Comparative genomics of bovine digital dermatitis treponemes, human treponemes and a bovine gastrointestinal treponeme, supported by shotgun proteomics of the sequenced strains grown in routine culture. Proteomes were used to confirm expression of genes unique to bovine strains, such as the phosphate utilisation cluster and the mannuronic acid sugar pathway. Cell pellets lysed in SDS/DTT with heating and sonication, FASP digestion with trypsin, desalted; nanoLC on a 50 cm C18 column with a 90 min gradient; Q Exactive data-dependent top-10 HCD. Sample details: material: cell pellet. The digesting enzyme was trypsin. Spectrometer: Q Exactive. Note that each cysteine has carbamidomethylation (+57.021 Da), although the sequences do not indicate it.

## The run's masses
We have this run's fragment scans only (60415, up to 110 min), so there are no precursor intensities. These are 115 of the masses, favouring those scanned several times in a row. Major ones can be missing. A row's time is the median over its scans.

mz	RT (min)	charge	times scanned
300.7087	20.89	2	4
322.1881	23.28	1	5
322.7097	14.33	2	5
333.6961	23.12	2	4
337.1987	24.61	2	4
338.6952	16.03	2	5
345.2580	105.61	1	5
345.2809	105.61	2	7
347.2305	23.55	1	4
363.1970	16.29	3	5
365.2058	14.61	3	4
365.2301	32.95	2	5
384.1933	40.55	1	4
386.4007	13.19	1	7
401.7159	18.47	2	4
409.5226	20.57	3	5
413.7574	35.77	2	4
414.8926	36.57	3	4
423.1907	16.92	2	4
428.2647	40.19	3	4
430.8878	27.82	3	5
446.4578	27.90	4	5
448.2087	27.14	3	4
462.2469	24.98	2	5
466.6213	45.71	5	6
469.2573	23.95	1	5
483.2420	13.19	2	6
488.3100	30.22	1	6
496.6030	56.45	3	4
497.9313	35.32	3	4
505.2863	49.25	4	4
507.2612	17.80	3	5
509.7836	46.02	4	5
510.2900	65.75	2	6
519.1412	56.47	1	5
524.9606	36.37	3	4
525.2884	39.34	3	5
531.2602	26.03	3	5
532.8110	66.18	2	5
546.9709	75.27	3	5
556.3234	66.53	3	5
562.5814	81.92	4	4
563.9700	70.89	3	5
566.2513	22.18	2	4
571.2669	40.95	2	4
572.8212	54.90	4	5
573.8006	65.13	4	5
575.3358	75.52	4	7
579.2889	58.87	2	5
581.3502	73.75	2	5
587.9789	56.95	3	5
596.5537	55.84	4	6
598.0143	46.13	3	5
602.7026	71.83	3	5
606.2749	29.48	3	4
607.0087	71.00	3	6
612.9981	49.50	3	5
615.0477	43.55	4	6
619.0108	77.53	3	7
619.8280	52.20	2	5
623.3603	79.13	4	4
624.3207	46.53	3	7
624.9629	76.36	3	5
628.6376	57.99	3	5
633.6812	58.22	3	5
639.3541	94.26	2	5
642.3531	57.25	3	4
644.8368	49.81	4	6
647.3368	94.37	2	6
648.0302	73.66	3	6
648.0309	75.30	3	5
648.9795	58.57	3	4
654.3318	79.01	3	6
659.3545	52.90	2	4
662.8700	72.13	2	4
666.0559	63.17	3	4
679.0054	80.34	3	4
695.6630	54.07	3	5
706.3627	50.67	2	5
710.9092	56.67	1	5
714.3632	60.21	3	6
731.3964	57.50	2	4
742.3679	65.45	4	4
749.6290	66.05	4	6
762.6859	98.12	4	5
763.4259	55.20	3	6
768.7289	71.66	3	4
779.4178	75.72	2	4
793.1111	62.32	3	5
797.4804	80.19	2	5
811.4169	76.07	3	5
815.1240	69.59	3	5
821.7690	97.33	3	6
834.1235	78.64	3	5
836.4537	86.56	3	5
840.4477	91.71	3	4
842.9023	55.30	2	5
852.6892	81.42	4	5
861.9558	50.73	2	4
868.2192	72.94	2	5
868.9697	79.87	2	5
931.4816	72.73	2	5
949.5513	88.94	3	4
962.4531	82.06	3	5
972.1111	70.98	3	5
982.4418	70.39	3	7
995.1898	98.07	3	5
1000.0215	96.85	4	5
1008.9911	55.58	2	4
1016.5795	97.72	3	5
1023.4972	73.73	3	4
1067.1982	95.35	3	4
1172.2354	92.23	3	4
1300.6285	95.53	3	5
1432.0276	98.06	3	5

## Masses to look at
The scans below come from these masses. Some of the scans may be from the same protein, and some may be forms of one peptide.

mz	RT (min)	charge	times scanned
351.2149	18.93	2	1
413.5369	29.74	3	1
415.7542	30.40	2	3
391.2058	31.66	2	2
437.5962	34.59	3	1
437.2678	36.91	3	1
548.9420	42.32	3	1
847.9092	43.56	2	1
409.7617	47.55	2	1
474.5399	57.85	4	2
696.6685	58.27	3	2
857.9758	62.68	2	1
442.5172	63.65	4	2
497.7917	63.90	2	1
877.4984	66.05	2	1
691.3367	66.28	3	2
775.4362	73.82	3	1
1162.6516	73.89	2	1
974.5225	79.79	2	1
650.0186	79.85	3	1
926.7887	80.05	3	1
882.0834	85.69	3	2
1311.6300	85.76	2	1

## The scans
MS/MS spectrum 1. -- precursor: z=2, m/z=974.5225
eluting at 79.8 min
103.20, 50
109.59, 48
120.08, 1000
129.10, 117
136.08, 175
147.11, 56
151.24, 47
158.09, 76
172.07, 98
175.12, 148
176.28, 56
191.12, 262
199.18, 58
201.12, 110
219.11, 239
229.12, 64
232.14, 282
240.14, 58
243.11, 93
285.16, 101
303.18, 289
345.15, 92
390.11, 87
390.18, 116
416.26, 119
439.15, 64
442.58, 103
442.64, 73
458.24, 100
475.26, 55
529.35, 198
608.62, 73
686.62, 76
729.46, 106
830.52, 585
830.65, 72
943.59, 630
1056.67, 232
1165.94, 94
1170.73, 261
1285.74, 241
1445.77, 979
Proposed sequence: FANGICDNLLTTVLLAGR
Probability: 0.99
Lower-ranked matches: none close
Identified fragments: 120.08 [Imm-F]; 158.09 [y1-NH3]; 172.07 [internal NG]; 175.12 [y1]; 191.12 [a2]; 201.12 [internal TV]; 219.11 [b2]; 232.14 [y2]; 243.11 [internal ANG]; 285.16 [internal NGI]; 303.18 [y3]; 390.11 [internal CDN]; 390.18 [b4]; 416.26 [y4]; 529.35 [y5]; 729.46 [y7]; 830.52 [y8]; 943.59 [y9]; 1056.67 [y10]; 1170.73 [y11]; 1285.74 [y12]; 1445.77 [y13]

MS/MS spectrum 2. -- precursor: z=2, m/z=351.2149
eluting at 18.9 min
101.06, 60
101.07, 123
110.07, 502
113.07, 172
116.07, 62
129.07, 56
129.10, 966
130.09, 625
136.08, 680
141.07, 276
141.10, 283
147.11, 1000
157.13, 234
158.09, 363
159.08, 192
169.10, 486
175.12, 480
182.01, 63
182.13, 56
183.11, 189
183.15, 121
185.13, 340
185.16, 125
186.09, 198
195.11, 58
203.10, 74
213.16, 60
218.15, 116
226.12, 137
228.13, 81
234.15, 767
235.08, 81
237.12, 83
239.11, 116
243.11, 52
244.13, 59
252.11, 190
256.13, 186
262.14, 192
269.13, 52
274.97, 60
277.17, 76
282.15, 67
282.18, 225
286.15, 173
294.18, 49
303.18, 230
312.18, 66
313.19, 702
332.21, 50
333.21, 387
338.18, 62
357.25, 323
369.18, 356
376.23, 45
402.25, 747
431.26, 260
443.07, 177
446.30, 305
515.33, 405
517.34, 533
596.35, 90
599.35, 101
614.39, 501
Proposed sequence: SPAIVSK
Probability: 0.99
Lower-ranked matches: none close
Identified fragments: 129.10 [y1-H2O]; 130.09 [y1-NH3]; 147.11 [y1]; 228.13 [a3]; 234.15 [y2]; 256.13 [b3]; 282.18 [internal PAI]; 333.21 [y3]; 446.30 [y4]; 517.34 [y5]; 614.39 [y6]

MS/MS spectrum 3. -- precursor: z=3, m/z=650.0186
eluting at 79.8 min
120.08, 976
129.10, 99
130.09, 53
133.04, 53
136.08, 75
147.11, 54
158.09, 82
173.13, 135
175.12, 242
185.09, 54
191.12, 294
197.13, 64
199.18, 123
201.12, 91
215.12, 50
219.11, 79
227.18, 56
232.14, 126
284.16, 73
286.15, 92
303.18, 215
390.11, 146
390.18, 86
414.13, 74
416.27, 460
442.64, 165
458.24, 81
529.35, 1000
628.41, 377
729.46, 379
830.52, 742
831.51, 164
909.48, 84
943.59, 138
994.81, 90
The same neutral mass as scan 1, at another charge and at about the same time. The peaks in common include that scan's y1, y2, y3, y4, y5, y7, y8 and y9.
Proposed sequence: FANGICDNLLTTVLLAGR
Probability: 0.99
Lower-ranked matches: none close
Identified fragments: 120.08 [Imm-F]; 133.04 [Imm-C(cam)]; 158.09 [y1-NH3]; 173.13 [internal TV-CO]; 175.12 [y1]; 191.12 [a2]; 199.18 [internal LL-CO]; 201.12 [internal TV]; 215.12 [y2-NH3]; 219.11 [b2]; 227.18 [internal LL]; 232.14 [y2]; 286.15 [y3-NH3]; 303.18 [y3]; 390.11 [internal CDN]; 390.18 [b4]; 416.27 [y4]; 529.35 [y5]; 628.41 [y6]; 729.46 [y7]; 830.52 [y8]; 943.59 [y9]

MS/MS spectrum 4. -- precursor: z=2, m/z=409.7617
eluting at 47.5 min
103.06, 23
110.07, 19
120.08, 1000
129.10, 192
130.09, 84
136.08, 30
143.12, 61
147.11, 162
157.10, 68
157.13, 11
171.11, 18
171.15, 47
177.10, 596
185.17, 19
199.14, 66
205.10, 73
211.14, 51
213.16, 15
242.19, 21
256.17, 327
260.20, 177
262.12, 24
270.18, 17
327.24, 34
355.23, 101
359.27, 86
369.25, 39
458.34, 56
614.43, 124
Proposed sequence: GFGVVVLK
Probability: 0.99
Lower-ranked matches: none close
Identified fragments: 120.08 [Imm-F]; 129.10 [y1-H2O]; 130.09 [y1-NH3]; 147.11 [y1]; 157.10 [internal GV]; 171.15 [internal VV-CO]; 177.10 [a2]; 185.17 [internal VL-CO]; 199.14 [internal VV]; 205.10 [b2]; 213.16 [internal VL]; 242.19 [y2-H2O]; 256.17 [internal GVV]; 260.20 [y2]; 262.12 [b3]; 355.23 [internal GVVV]; 359.27 [y3]; 458.34 [y4]; 614.43 [y6]

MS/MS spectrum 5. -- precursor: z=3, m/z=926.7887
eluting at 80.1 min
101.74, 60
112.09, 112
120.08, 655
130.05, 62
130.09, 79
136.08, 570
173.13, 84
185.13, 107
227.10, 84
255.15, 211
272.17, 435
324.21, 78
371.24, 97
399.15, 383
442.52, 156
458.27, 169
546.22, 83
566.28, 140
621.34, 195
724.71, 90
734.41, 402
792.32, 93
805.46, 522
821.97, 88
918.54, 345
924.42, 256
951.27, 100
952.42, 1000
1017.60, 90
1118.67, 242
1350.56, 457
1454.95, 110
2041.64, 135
Proposed sequence: RFFDAEGEPEGDFYTVLALYSVPR
Probability: 0.99
Lower-ranked matches: none close
Identified fragments: 112.09 [Imm-R-NH3]; 120.08 [Imm-F]; 136.08 [Imm-Y]; 185.13 [internal LA]; 227.10 [internal EP]; 255.15 [y2-NH3]; 272.17 [y2]; 371.24 [y3]; 399.15 [internal PEGD]; 458.27 [y4]; 546.22 [internal PEGDF]; 566.28 [b4]; 621.34 [y5]; 734.41 [y6]; 805.46 [y7]; 918.54 [y8]; 924.42 [a8]; 952.42 [b8]; 1017.60 [y9]; 1118.67 [y10]; 1350.56 [b12]

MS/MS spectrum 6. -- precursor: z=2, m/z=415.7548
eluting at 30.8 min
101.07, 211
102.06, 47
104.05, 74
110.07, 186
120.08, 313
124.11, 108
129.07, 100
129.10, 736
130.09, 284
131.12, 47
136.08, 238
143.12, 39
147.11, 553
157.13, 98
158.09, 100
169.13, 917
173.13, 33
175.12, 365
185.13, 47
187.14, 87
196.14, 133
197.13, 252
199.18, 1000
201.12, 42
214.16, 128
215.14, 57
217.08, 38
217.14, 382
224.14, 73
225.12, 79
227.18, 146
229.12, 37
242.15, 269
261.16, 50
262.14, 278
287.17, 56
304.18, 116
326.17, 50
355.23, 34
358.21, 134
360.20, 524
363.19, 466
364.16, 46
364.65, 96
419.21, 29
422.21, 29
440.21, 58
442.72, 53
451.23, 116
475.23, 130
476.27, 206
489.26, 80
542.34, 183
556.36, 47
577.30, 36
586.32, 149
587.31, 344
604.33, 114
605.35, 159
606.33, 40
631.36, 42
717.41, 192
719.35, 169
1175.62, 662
Proposed sequence: IIQITDK
Probability: 0.99
Lower-ranked matches: none close
Identified fragments: 101.07 [Imm-Q]; 129.10 [y1-H2O]; 130.09 [y1-NH3]; 147.11 [y1]; 199.18 [a2]; 227.18 [b2]; 262.14 [y2]; 355.23 [b3]; 363.19 [y3]; 476.27 [y4]; 586.32 [y5-H2O]; 587.31 [y5-NH3]; 604.33 [y5]; 717.41 [y6]

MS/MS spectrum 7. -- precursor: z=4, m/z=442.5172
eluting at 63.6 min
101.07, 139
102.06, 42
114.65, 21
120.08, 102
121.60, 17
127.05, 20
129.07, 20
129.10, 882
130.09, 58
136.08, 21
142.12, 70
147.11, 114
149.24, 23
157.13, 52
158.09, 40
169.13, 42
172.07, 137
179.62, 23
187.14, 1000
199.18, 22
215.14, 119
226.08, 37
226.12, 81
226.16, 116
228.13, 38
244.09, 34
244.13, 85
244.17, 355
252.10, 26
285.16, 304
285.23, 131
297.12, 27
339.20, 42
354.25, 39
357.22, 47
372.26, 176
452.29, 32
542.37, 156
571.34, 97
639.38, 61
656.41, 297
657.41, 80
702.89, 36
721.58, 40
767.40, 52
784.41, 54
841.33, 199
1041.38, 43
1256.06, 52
Proposed sequence: TLDKLIENAINGIKPK
Probability: 0.90
Lower-ranked matches: none close
Identified fragments: 102.06 [Imm-E]; 129.10 [y1-H2O]; 130.09 [y1-NH3]; 147.11 [y1]; 172.07 [internal NG]; 187.14 [a2]; 215.14 [b2]; 226.08 [internal EN-H2O]; 226.16 [y2-H2O]; 228.13 [internal IN]; 244.09 [internal EN]; 244.13 [internal DK]; 244.17 [y2]; 285.16 [internal ING]; 354.25 [y3-H2O]; 357.22 [internal LDK]; 372.26 [y3]; 542.37 [y5]; 571.34 [b5]; 639.38 [y6-NH3]; 656.41 [y6]

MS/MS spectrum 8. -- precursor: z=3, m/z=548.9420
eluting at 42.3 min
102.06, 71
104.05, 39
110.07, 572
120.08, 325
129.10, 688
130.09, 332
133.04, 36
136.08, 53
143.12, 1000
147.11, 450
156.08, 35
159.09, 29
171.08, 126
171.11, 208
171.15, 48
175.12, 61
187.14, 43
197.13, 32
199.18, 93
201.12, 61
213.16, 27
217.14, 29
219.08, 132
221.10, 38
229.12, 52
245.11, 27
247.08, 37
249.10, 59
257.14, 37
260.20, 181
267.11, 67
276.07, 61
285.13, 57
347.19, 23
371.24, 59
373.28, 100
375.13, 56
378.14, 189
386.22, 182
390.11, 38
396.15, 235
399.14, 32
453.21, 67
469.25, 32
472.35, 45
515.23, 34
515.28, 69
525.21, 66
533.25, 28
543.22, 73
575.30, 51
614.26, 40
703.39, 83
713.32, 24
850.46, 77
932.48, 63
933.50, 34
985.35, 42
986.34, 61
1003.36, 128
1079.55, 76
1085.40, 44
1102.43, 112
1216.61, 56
Proposed sequence: AVEEHFANCDVLIK
Probability: 0.99
Lower-ranked matches: none close
Identified fragments: 102.06 [Imm-E]; 110.07 [Imm-H]; 120.08 [Imm-F]; 129.10 [y1-H2O]; 130.09 [y1-NH3]; 133.04 [Imm-C(cam)]; 143.12 [a2]; 147.11 [y1]; 171.11 [b2]; 187.14 [y3++]; 201.12 [internal VE-CO]; 213.16 [internal VL]; 229.12 [internal VE]; 249.10 [internal EH-H2O]; 257.14 [internal HF-CO]; 260.20 [y2]; 267.11 [internal EH]; 276.07 [internal CD]; 285.13 [internal HF]; 373.28 [y3]; 375.13 [internal CDV]; 378.14 [internal EEH-H2O]; 390.11 [internal NCD]; 396.15 [internal EEH]; 472.35 [y4]; 543.22 [internal EEHF]; 713.32 [b6]; 932.48 [y8]; 1079.55 [y9]; 1216.61 [y10]

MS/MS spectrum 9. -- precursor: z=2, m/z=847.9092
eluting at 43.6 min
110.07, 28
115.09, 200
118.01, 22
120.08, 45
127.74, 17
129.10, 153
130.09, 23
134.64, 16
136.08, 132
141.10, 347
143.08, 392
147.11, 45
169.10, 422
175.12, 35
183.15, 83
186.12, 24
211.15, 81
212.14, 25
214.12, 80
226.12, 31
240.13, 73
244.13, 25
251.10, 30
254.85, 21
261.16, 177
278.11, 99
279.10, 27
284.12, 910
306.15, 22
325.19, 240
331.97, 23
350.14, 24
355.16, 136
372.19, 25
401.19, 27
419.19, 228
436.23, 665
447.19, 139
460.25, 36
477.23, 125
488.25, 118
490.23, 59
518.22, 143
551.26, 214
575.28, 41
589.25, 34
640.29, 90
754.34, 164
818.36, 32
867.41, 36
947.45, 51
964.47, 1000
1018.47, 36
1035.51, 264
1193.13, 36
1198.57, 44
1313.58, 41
Proposed sequence: AAAPADYAPLNYSENK
Probability: 0.99
Lower-ranked matches: none close
Identified fragments: 115.09 [a2]; 129.10 [y1-H2O]; 130.09 [y1-NH3]; 136.08 [Imm-Y]; 143.08 [b2]; 147.11 [y1]; 186.12 [a3]; 214.12 [b3]; 240.13 [internal AAP]; 244.13 [y2-NH3]; 261.16 [y2]; 284.12 [internal PAD]; 325.19 [internal PLN]; 350.14 [internal ADY]; 355.16 [internal APAD]; 372.19 [y3-H2O]; 447.19 [internal PADY]; 477.23 [y4]; 488.25 [internal PLNY]; 518.22 [internal PADYA]; 575.28 [internal PLNYS]; 640.29 [y5]; 754.34 [y6]; 867.41 [y7]; 947.45 [y8-NH3]; 964.47 [y8]; 1035.51 [y9]; 1198.57 [y10]; 1313.58 [y11]

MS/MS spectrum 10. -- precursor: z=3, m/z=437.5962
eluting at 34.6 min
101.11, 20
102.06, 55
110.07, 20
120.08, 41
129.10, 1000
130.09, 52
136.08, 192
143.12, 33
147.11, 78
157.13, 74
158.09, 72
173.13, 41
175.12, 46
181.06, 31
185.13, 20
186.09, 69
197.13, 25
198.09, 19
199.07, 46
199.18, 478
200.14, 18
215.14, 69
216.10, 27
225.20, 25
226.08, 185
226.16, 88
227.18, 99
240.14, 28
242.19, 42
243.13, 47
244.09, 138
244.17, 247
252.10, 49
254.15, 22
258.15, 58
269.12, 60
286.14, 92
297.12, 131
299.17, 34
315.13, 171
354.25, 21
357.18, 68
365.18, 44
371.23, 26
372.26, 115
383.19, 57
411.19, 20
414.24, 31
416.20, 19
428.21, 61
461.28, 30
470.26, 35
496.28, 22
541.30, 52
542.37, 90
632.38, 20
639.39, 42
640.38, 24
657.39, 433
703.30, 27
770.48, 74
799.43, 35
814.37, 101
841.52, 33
Relative to scan 7, this peptide measures about 456.27 Da lighter. The peaks in common include scan 7's y1, y2, y3 and y5.
Proposed sequence: LIENAIN[+0.9840]GIKPK
Probability: 0.99
Lower-ranked matches: none close
Identified fragments: 101.11 [Imm-K]; 102.06 [Imm-E]; 129.10 [y1-H2O]; 130.09 [y1-NH3]; 147.11 [y1]; 199.18 [a2]; 226.16 [y2-H2O]; 227.18 [b2]; 244.17 [y2]; 286.14 [internal IN[+0.9840]G]; 297.12 [internal ENA-H2O]; 299.17 [internal NAI]; 315.13 [internal ENA]; 354.25 [y3-H2O]; 357.18 [internal IEN]; 372.26 [y3]; 414.24 [internal N[+0.9840]GIK]; 428.21 [internal IENA]; 470.26 [b4]; 541.30 [b5]; 542.37 [y5]; 640.38 [y6-NH3]; 657.39 [y6]; 770.48 [y7]; 841.52 [y8]

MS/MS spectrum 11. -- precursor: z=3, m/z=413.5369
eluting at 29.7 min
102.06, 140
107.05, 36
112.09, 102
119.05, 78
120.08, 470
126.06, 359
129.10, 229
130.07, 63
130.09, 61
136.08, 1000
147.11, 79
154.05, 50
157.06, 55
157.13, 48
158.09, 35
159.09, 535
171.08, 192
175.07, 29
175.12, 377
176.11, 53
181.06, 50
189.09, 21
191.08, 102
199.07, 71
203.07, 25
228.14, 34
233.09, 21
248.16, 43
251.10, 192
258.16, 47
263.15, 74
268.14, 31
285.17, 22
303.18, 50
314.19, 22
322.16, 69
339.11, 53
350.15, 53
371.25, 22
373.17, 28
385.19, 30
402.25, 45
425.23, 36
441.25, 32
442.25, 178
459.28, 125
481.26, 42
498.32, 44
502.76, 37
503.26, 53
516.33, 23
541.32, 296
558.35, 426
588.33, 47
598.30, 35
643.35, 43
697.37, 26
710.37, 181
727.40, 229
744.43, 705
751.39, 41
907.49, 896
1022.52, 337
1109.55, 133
Proposed sequence: ESDYWVQRR
Probability: 0.99
Lower-ranked matches: none close
Identified fragments: 102.06 [a1]; 112.09 [Imm-R-NH3]; 136.08 [Imm-Y]; 158.09 [y1-NH3]; 159.09 [Imm-W]; 175.07 [internal SD-CO]; 175.12 [y1]; 189.09 [a2]; 199.07 [b2-H2O]; 203.07 [internal SD]; 228.14 [internal VQ]; 285.17 [internal QR]; 314.19 [y2-NH3]; 322.16 [internal YW-CO]; 350.15 [internal YW]; 442.25 [y3-NH3]; 459.28 [y3]; 502.76 [y7-H2O++]; 541.32 [y4-NH3]; 558.35 [y4]; 727.40 [y5-NH3]; 744.43 [y5]; 907.49 [y6]; 1022.52 [y7]; 1109.55 [y8]

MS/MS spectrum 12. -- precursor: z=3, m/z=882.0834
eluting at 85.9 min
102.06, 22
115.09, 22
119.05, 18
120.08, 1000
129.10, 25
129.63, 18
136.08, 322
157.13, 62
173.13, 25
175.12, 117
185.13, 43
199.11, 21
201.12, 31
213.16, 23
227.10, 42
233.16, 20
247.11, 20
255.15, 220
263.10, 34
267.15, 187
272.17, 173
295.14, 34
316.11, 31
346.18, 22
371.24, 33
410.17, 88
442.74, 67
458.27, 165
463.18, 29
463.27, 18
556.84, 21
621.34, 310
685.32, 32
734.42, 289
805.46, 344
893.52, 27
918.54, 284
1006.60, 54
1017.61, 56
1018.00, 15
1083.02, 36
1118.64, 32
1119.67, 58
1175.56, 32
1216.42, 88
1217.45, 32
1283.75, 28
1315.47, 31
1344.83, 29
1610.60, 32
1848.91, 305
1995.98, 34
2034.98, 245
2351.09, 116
Compared with scan 5, this peptide measures about 134.12 Da lighter. Shared peaks include that scan's y3, y4, y5, y6, y7, y8, y9 and y10. Moved by the same mass: that scan's b12 to 1216.42 (b11 here).
Proposed sequence: FFDAEGEPEGDFYTVLALYSVPR and a sodium ion in place of a proton (+21.982 Da), position not fixed by the fragments
Probability: 0.90
Lower-ranked matches: none close
Identified fragments: 102.06 [Imm-E]; 120.08 [Imm-F]; 136.08 [Imm-Y]; 157.13 [internal LA-CO]; 173.13 [internal TV-CO]; 175.12 [y1]; 185.13 [internal LA]; 199.11 [internal EP-CO]; 201.12 [internal TV]; 213.16 [internal VL]; 227.10 [internal EP]; 255.15 [y2-NH3]; 263.10 [internal FD]; 267.15 [a2]; 272.17 [y2]; 295.14 [b2]; 316.11 [internal DAE]; 371.24 [y3]; 410.17 [b3]; 458.27 [y4]; 463.18 [internal FDAE]; 621.34 [y5]; 734.42 [y6]; 805.46 [y7]; 918.54 [y8]; 1017.61 [y9]; 1018.00 [y18++]; 1118.64 [y10]; 1175.56 [y21++]; 1216.42 [b11]; 1848.91 [y16]; 2034.98 [y18]

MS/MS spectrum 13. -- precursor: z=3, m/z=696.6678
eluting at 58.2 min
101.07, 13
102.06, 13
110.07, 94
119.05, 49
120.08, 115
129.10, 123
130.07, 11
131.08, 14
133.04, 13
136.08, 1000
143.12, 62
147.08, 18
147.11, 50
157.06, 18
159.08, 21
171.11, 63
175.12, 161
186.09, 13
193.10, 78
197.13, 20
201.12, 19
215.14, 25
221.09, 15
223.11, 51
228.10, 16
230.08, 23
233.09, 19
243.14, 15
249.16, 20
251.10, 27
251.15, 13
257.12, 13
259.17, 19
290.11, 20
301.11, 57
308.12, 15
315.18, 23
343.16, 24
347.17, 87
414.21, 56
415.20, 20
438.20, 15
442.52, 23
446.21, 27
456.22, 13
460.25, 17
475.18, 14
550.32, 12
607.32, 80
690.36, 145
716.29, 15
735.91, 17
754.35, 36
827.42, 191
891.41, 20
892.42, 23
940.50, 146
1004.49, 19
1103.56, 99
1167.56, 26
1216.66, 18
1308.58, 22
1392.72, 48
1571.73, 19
Proposed sequence: LGYSSANDLYLHM[+15.9949]FIGDR
Probability: 0.99
Lower-ranked matches: none close
Identified fragments: 110.07 [Imm-H]; 120.08 [Imm-F]; 131.08 [internal SA-CO]; 136.08 [Imm-Y]; 143.12 [a2]; 159.08 [internal SA]; 171.11 [b2]; 175.12 [y1]; 186.09 [internal AN]; 193.10 [internal GY-CO]; 221.09 [internal GY]; 223.11 [internal YS-CO]; 230.08 [internal ND]; 233.09 [internal YS-H2O]; 251.10 [internal YS]; 251.15 [internal LH]; 290.11 [internal GYS-H2O]; 301.11 [internal AND]; 308.12 [internal GYS]; 343.16 [internal NDL]; 347.17 [y3]; 414.21 [y7-CH4SO++]; 446.21 [y7++]; 460.25 [y4]; 607.32 [y5]; 690.36 [y6-CH4SO]; 754.35 [y6]; 827.42 [y7-CH4SO]; 891.41 [y7]; 940.50 [y8-CH4SO]; 1004.49 [y8]; 1103.56 [y9-CH4SO]; 1167.56 [y9]

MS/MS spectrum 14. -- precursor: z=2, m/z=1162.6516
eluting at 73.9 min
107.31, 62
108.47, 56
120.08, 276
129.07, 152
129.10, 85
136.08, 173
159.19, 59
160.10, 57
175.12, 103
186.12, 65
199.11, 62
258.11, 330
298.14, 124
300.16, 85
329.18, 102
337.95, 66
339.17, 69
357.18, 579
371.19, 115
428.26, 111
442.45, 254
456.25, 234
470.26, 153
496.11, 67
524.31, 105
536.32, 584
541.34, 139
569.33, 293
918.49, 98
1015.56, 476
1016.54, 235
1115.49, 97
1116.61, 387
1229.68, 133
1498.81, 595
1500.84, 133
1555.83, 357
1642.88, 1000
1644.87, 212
Proposed sequence: GAEVVLISGPTAITPPAVDTFIR
Probability: 0.99
Lower-ranked matches: none close
Identified fragments: 120.08 [Imm-F]; 129.07 [b2]; 175.12 [y1]; 199.11 [internal PT]; 258.11 [b3]; 300.16 [internal AEV]; 329.18 [a4]; 339.17 [b4-H2O]; 357.18 [b4]; 456.25 [b5]; 536.32 [y4]; 569.33 [b6]; 918.49 [y8]; 1015.56 [y9]; 1116.61 [y10]; 1229.68 [y11]; 1498.81 [y14]; 1555.83 [y15]; 1642.88 [y16]

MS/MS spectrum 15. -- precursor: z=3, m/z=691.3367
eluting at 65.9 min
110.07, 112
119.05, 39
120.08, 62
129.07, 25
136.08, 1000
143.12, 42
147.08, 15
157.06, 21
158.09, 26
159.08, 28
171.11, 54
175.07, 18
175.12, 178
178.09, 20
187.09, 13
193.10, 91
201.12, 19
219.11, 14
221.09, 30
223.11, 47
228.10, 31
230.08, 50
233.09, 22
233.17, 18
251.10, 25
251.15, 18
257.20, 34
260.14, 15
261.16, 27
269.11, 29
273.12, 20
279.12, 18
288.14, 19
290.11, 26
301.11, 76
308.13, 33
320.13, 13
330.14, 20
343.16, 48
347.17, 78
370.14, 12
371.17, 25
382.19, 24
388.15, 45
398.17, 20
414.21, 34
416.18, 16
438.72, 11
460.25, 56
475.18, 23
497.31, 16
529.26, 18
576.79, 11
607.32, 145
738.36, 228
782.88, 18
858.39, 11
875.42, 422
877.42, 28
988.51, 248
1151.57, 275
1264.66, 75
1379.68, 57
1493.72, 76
Relative to scan 13, this peptide measures about 15.99 Da lighter. Recurring here: scan 13's b2, y1, y3, y4 and y5. Moved by the same mass: that scan's y6 to 738.36, y7 to 875.42, y8 to 988.51, y9 to 1151.57.
Proposed sequence: LGYSSANDLYLHMFIGDR
Probability: 0.99
Lower-ranked matches: none close
Identified fragments: 110.07 [Imm-H]; 120.08 [Imm-F]; 136.08 [Imm-Y]; 143.12 [a2]; 147.08 [internal SS-CO]; 157.06 [internal SS-H2O]; 158.09 [y1-NH3]; 159.08 [internal SA]; 171.11 [b2]; 175.07 [internal SS]; 175.12 [y1]; 193.10 [internal GY-CO]; 221.09 [internal GY]; 223.11 [internal YS-CO]; 230.08 [internal ND]; 233.09 [internal YS-H2O]; 233.17 [internal FI-CO]; 251.10 [internal YS]; 251.15 [internal LH]; 261.16 [internal FI]; 269.11 [internal HM]; 273.12 [y2-NH3]; 279.12 [internal MF]; 290.11 [internal GYS-H2O]; 301.11 [internal AND]; 308.13 [internal GYS]; 330.14 [y3-NH3]; 343.16 [internal NDL]; 347.17 [y3]; 382.19 [internal LHM]; 388.15 [internal SAND]; 414.21 [internal YLH]; 416.18 [internal HMF]; 460.25 [y4]; 529.26 [internal LHMF]; 607.32 [y5]; 738.36 [y6]; 782.88 [y13++]; 858.39 [y7-NH3]; 875.42 [y7]; 988.51 [y8]; 1151.57 [y9]; 1264.66 [y10]; 1379.68 [y11]; 1493.72 [y12]

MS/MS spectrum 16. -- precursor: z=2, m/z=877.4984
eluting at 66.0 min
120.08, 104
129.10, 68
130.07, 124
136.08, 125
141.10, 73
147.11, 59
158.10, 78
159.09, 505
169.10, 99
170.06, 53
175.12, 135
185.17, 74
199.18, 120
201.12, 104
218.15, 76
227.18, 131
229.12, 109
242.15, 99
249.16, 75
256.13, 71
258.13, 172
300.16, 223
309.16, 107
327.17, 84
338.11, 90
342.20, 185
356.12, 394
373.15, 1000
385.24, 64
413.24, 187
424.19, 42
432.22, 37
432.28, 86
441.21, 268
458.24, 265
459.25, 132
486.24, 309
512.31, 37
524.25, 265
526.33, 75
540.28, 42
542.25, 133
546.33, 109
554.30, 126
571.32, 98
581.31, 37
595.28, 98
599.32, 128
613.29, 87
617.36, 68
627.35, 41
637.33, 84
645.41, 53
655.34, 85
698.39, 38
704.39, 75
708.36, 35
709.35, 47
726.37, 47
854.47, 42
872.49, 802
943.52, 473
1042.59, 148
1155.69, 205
Proposed sequence: WADLILVAPASANTIAK
Probability: 0.99
Lower-ranked matches: none close
Identified fragments: 129.10 [y1-H2O]; 141.10 [internal AP-CO]; 147.11 [y1]; 159.09 [Imm-W]; 169.10 [internal AP]; 199.18 [internal LI-CO]; 201.12 [y2-NH3]; 218.15 [y2]; 227.18 [internal LI]; 229.12 [internal DL]; 256.13 [internal PAS]; 258.13 [b2]; 300.16 [internal ADL]; 327.17 [internal APAS]; 342.20 [internal DLI]; 373.15 [b3]; 413.24 [internal ADLI]; 432.28 [y4]; 441.21 [internal PASAN]; 458.24 [a4]; 486.24 [b4]; 542.25 [internal PASANT]; 546.33 [y5]; 571.32 [a5]; 581.31 [b5-H2O]; 599.32 [b5]; 617.36 [y6]; 704.39 [y7]; 854.47 [y9-H2O]; 872.49 [y9]; 943.52 [y10]; 1042.59 [y11]; 1155.69 [y12]

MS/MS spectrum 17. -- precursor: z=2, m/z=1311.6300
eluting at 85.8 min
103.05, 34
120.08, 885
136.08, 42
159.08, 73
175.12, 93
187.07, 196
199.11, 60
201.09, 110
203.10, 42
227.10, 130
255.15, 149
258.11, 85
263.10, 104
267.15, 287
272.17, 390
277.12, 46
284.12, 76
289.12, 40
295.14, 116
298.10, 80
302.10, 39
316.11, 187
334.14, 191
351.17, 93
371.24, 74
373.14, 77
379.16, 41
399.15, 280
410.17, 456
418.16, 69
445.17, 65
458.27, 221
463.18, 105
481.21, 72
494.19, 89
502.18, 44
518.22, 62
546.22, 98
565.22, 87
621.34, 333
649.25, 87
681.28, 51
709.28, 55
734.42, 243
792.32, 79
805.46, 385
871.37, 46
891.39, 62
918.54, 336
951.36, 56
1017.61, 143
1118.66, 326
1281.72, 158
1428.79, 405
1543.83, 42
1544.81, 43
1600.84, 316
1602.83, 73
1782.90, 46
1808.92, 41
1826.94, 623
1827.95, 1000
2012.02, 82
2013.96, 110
Against scan 12, this peptide measures about 21.98 Da lighter. Shared peaks include scan 12's y3, y4, y5, y6, y7, y8, y9 and y10. Moved by the same mass: that scan's y16 to 1826.94.
Proposed sequence: FFDAEGEPEGDFYTVLALYSVPR
Probability: 0.99
Lower-ranked matches: none close
Identified fragments: 120.08 [Imm-F]; 136.08 [Imm-Y]; 159.08 [internal DA-CO]; 175.12 [y1]; 187.07 [internal DA]; 199.11 [internal EP-CO]; 201.09 [internal AE]; 227.10 [internal EP]; 255.15 [y2-NH3]; 258.11 [internal AEG]; 263.10 [internal FD]; 267.15 [a2]; 272.17 [y2]; 284.12 [internal GEP]; 295.14 [b2]; 298.10 [internal DAE-H2O]; 302.10 [internal EGD]; 316.11 [internal DAE]; 334.14 [internal FDA]; 371.24 [y3]; 373.14 [internal DAEG]; 399.15 [internal PEGD]; 410.17 [b3]; 458.27 [y4]; 463.18 [internal FDAE]; 481.21 [b4]; 546.22 [internal PEGDF]; 621.34 [y5]; 709.28 [internal PEGDFY]; 734.42 [y6]; 805.46 [y7]; 918.54 [y8]; 1017.61 [y9]; 1118.66 [y10]; 1281.72 [y11]; 1428.79 [y12]; 1543.83 [y13]; 1600.84 [y14]; 1808.92 [y16-H2O]; 1826.94 [y16]; 1827.95 [y16 M+1]

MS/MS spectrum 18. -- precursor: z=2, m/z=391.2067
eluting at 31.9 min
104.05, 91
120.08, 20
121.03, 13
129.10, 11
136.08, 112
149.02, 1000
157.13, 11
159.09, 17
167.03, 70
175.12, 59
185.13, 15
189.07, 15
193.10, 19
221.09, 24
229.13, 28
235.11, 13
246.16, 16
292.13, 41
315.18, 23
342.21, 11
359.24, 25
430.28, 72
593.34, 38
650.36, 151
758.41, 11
Proposed sequence: MGYALAR
Probability: 0.99
Lower-ranked matches: none close
Identified fragments: 104.05 [Imm-M]; 136.08 [Imm-Y]; 175.12 [y1]; 189.07 [b2]; 229.13 [y2-NH3]; 246.16 [y2]; 292.13 [internal GYA]; 342.21 [y3-NH3]; 359.24 [y3]; 430.28 [y4]; 593.34 [y5]; 650.36 [y6]

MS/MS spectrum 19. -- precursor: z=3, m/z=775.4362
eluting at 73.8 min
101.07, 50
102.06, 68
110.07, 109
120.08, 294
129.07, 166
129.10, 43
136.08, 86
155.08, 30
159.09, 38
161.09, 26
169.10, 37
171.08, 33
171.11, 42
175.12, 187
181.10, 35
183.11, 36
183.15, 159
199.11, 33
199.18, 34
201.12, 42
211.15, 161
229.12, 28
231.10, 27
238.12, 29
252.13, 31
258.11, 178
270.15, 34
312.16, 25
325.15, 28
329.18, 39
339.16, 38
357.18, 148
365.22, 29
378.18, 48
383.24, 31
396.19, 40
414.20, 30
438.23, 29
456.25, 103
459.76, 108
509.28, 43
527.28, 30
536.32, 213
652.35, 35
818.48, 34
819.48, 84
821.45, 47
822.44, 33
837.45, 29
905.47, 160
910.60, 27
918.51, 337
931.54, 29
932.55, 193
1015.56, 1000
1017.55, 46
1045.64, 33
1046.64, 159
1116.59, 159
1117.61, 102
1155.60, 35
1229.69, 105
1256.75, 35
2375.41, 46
Same neutral mass as scan 14, in a different charge state and at about the same time. The peaks in common include scan 14's b3, b4, b5, y1, y4, y8, y9 and y11.
Proposed sequence: GAEVVLISGPTAITPPAVDTFIR
Probability: 0.99
Lower-ranked matches: none close
Identified fragments: 101.07 [a2]; 102.06 [Imm-E]; 120.08 [Imm-F]; 129.07 [b2]; 155.08 [internal GP]; 169.10 [internal PA]; 171.11 [internal AV]; 175.12 [y1]; 181.10 [internal PT-H2O]; 183.11 [internal IS-H2O]; 199.11 [internal PT]; 201.12 [internal IS]; 229.12 [internal EV]; 252.13 [internal PTA-H2O]; 258.11 [b3]; 270.15 [internal PTA]; 329.18 [a4]; 339.16 [b4-H2O]; 357.18 [b4]; 365.22 [internal PPAV]; 438.23 [b5-H2O]; 456.25 [b5]; 459.76 [y8++]; 536.32 [y4]; 821.45 [y7]; 918.51 [y8]; 1015.56 [y9]; 1229.69 [y11]

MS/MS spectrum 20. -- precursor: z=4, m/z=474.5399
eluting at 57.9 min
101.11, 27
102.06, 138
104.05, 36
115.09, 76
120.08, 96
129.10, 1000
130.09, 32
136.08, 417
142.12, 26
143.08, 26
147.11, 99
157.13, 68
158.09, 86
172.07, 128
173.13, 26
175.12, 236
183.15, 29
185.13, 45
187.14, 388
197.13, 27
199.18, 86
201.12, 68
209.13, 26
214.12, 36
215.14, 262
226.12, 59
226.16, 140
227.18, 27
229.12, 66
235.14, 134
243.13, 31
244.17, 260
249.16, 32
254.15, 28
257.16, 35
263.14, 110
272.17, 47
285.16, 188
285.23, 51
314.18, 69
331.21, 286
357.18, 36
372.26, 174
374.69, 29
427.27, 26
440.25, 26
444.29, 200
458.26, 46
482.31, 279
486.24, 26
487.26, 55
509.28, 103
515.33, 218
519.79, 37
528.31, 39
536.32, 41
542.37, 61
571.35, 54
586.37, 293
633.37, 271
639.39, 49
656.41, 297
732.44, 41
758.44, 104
Against scan 7, the neutral mass is about 128.09 Da heavier. The peaks in common include that scan's y1, y2, y3, y5 and y6.
Proposed sequence: KTLDKLIENAINGIKPK
Probability: 0.90
Lower-ranked matches: none close
Identified fragments: 101.11 [a1]; 102.06 [Imm-E]; 129.10 [y1-H2O]; 130.09 [y1-NH3]; 147.11 [y1]; 226.16 [y2-H2O]; 244.17 [y2]; 372.26 [y3]; 440.25 [b4-H2O]; 458.26 [b4]; 519.79 [b9-NH3++]; 528.31 [b9++]; 542.37 [y5]; 639.39 [y6-NH3]; 656.41 [y6]
Apparently also in the isolation window: VYIGTMTAAALGVR (3+, m/z 474.93): 175.12 [y1]; 263.14 [b2]; 331.21 [y3]; 444.29 [y4]; 515.33 [y5]; 586.37 [y6]

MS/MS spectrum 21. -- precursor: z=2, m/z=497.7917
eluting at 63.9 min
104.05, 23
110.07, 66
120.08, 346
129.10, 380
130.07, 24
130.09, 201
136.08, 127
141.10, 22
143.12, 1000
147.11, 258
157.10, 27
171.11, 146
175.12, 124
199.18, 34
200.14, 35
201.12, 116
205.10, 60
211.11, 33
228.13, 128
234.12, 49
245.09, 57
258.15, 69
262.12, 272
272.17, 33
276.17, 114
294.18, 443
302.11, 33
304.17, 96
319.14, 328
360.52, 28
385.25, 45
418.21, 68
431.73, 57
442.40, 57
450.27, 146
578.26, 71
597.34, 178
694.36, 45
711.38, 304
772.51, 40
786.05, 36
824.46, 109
Proposed sequence: GLINFGVFK
Probability: 0.99
Lower-ranked matches: none close
Identified fragments: 120.08 [Imm-F]; 129.10 [y1-H2O]; 130.09 [y1-NH3]; 143.12 [a2]; 147.11 [y1]; 157.10 [internal GV]; 171.11 [b2]; 200.14 [internal IN-CO]; 205.10 [internal FG]; 228.13 [internal IN]; 234.12 [internal NF-CO]; 262.12 [internal NF]; 276.17 [y2-H2O]; 294.18 [y2]; 304.17 [internal FGV]; 319.14 [internal NFG]; 418.21 [internal NFGV]; 450.27 [y4]; 597.34 [y5]; 694.36 [y6-NH3]; 711.38 [y6]; 824.46 [y7]

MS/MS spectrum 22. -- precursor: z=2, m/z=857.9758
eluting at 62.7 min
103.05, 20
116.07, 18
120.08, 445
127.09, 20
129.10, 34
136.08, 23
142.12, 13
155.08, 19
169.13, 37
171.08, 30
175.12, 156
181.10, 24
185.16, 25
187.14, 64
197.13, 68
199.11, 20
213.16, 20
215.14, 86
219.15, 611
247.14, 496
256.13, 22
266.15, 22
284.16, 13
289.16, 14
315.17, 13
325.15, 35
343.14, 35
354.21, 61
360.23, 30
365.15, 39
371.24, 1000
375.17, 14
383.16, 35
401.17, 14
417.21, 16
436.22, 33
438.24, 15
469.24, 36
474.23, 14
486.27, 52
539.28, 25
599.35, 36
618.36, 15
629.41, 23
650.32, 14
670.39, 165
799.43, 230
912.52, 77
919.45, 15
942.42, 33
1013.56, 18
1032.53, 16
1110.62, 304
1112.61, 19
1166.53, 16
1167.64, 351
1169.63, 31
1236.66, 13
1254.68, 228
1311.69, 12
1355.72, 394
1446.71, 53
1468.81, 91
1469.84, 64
Proposed sequence: FVITSGPTIEAIDPVR
Probability: 0.99
Lower-ranked matches: none close
Identified fragments: 120.08 [Imm-F]; 127.09 [internal GP-CO]; 155.08 [internal GP]; 169.13 [internal PV-CO]; 175.12 [y1]; 181.10 [internal PT-H2O]; 185.16 [internal VI-CO]; 187.14 [internal IT-CO]; 197.13 [internal PV]; 199.11 [internal PT]; 213.16 [internal VI]; 215.14 [internal IT]; 219.15 [a2]; 247.14 [b2]; 256.13 [internal GPT]; 354.21 [y3-NH3]; 360.23 [b3]; 371.24 [y3]; 469.24 [y4-NH3]; 486.27 [y4]; 599.35 [y5]; 670.39 [y6]; 799.43 [y7]; 912.52 [y8]; 1013.56 [y9]; 1110.62 [y10]; 1167.64 [y11]; 1236.66 [y12-H2O]; 1254.68 [y12]; 1355.72 [y13]; 1468.81 [y14]

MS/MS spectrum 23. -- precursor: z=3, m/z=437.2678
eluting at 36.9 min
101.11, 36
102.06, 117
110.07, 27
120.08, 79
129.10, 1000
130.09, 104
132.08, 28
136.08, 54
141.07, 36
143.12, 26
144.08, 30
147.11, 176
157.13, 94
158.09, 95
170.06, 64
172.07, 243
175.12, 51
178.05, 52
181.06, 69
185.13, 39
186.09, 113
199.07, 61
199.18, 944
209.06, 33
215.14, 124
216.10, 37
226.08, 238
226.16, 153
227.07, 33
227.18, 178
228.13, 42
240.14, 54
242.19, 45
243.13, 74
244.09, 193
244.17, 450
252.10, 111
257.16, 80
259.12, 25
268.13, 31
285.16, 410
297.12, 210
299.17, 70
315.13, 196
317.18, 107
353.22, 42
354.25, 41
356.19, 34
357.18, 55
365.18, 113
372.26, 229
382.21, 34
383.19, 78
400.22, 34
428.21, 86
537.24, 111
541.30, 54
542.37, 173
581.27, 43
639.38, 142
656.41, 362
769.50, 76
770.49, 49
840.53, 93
Relative to scan 10, this peptide measures about 0.99 Da lighter. The peaks in common include that scan's b2, b5, y1, y2, y3 and y5. Moved by the same mass: that scan's y6 to 656.41, y7 to 769.50, y8 to 840.53.
Proposed sequence: LIENAINGIKPK
Probability: 0.99
Lower-ranked matches: none close
Identified fragments: 101.11 [Imm-K]; 102.06 [Imm-E]; 129.10 [y1-H2O]; 130.09 [y1-NH3]; 147.11 [y1]; 199.18 [a2]; 226.16 [y2-H2O]; 227.18 [b2]; 244.17 [y2]; 285.16 [internal ING]; 297.12 [internal ENA-H2O]; 299.17 [internal NAI]; 315.13 [internal ENA]; 354.25 [y3-H2O]; 356.19 [internal AING]; 357.18 [internal IEN]; 372.26 [y3]; 428.21 [internal IENA]; 541.30 [b5]; 542.37 [y5]; 639.38 [y6-NH3]; 656.41 [y6]; 769.50 [y7]; 840.53 [y8]

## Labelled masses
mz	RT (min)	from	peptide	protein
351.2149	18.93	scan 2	SPAIVSK	coaBC
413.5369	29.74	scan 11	ESDYWVQRR	Lipoprotein (A0A0B7GT51)
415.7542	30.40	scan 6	IIQITDK	DedA family protein (A0A0B7GYY3)
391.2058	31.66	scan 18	MGYALAR	coaBC
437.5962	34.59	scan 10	LIENAIN[+0.9840]GIKPK	Lipoprotein (A0A0B7GT51)
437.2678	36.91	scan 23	LIENAINGIKPK	Lipoprotein (A0A0B7GT51)
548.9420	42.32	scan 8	AVEEHFANCDVLIK	coaBC
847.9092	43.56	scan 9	AAAPADYAPLNYSENK	coaBC
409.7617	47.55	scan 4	GFGVVVLK	coaBC
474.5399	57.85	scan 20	KTLDKLIENAINGIKPK	Lipoprotein (A0A0B7GT51)
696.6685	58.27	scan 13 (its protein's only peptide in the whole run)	LGYSSANDLYLHM[+15.9949]FIGDR	rnfD (rests on one peptide)
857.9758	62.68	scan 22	FVITSGPTIEAIDPVR	coaBC
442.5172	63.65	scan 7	TLDKLIENAINGIKPK	Lipoprotein (A0A0B7GT51)
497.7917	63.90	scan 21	GLINFGVFK	DedA family protein (A0A0B7GYY3)
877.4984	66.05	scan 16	WADLILVAPASANTIAK	coaBC
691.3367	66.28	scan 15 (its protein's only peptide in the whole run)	LGYSSANDLYLHMFIGDR	rnfD (rests on one peptide)
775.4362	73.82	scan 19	GAEVVLISGPTAITPPAVDTFIR	coaBC
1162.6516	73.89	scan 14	GAEVVLISGPTAITPPAVDTFIR	coaBC
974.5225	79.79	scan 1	FANGICDNLLTTVLLAGR	coaBC
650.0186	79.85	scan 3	FANGICDNLLTTVLLAGR	coaBC
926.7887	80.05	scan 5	RFFDAEGEPEGDFYTVLALYSVPR	Lipoprotein (A0A0B7GT51)
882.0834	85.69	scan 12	FFDAEGEPEGDFYTVLALYSVPR + a sodium ion in place of a proton (+21.982 Da) (site open)	Lipoprotein (A0A0B7GT51)
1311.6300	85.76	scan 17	FFDAEGEPEGDFYTVLALYSVPR	Lipoprotein (A0A0B7GT51)

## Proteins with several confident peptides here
- Scans 1, 2, 3, 4, 8, 9, 14, 16, 18, 19 and 22: 9 peptides of Coenzyme A biosynthesis bifunctional protein CoaBC (coaBC, A0A0B7GVH2, Treponema phagedenis). These scans cover residues 20-26, 80-114, 142-149, 189-204, 214-220, 226-248 and 258-287 of its 401 residues.
- Scans 5, 7, 10, 11, 12, 17, 20 and 23: 6 peptides of Lipoprotein (FUT82_13800, A0A0B7GT51, Treponema phagedenis). These scans cover residues 137-185 of its 204 residues.
- Scans 6 and 21: 2 peptides of DedA family protein (FUT82_05445, A0A0B7GYY3, Treponema phagedenis). These scans cover residues 80-88 and 193-199 of its 213 residues.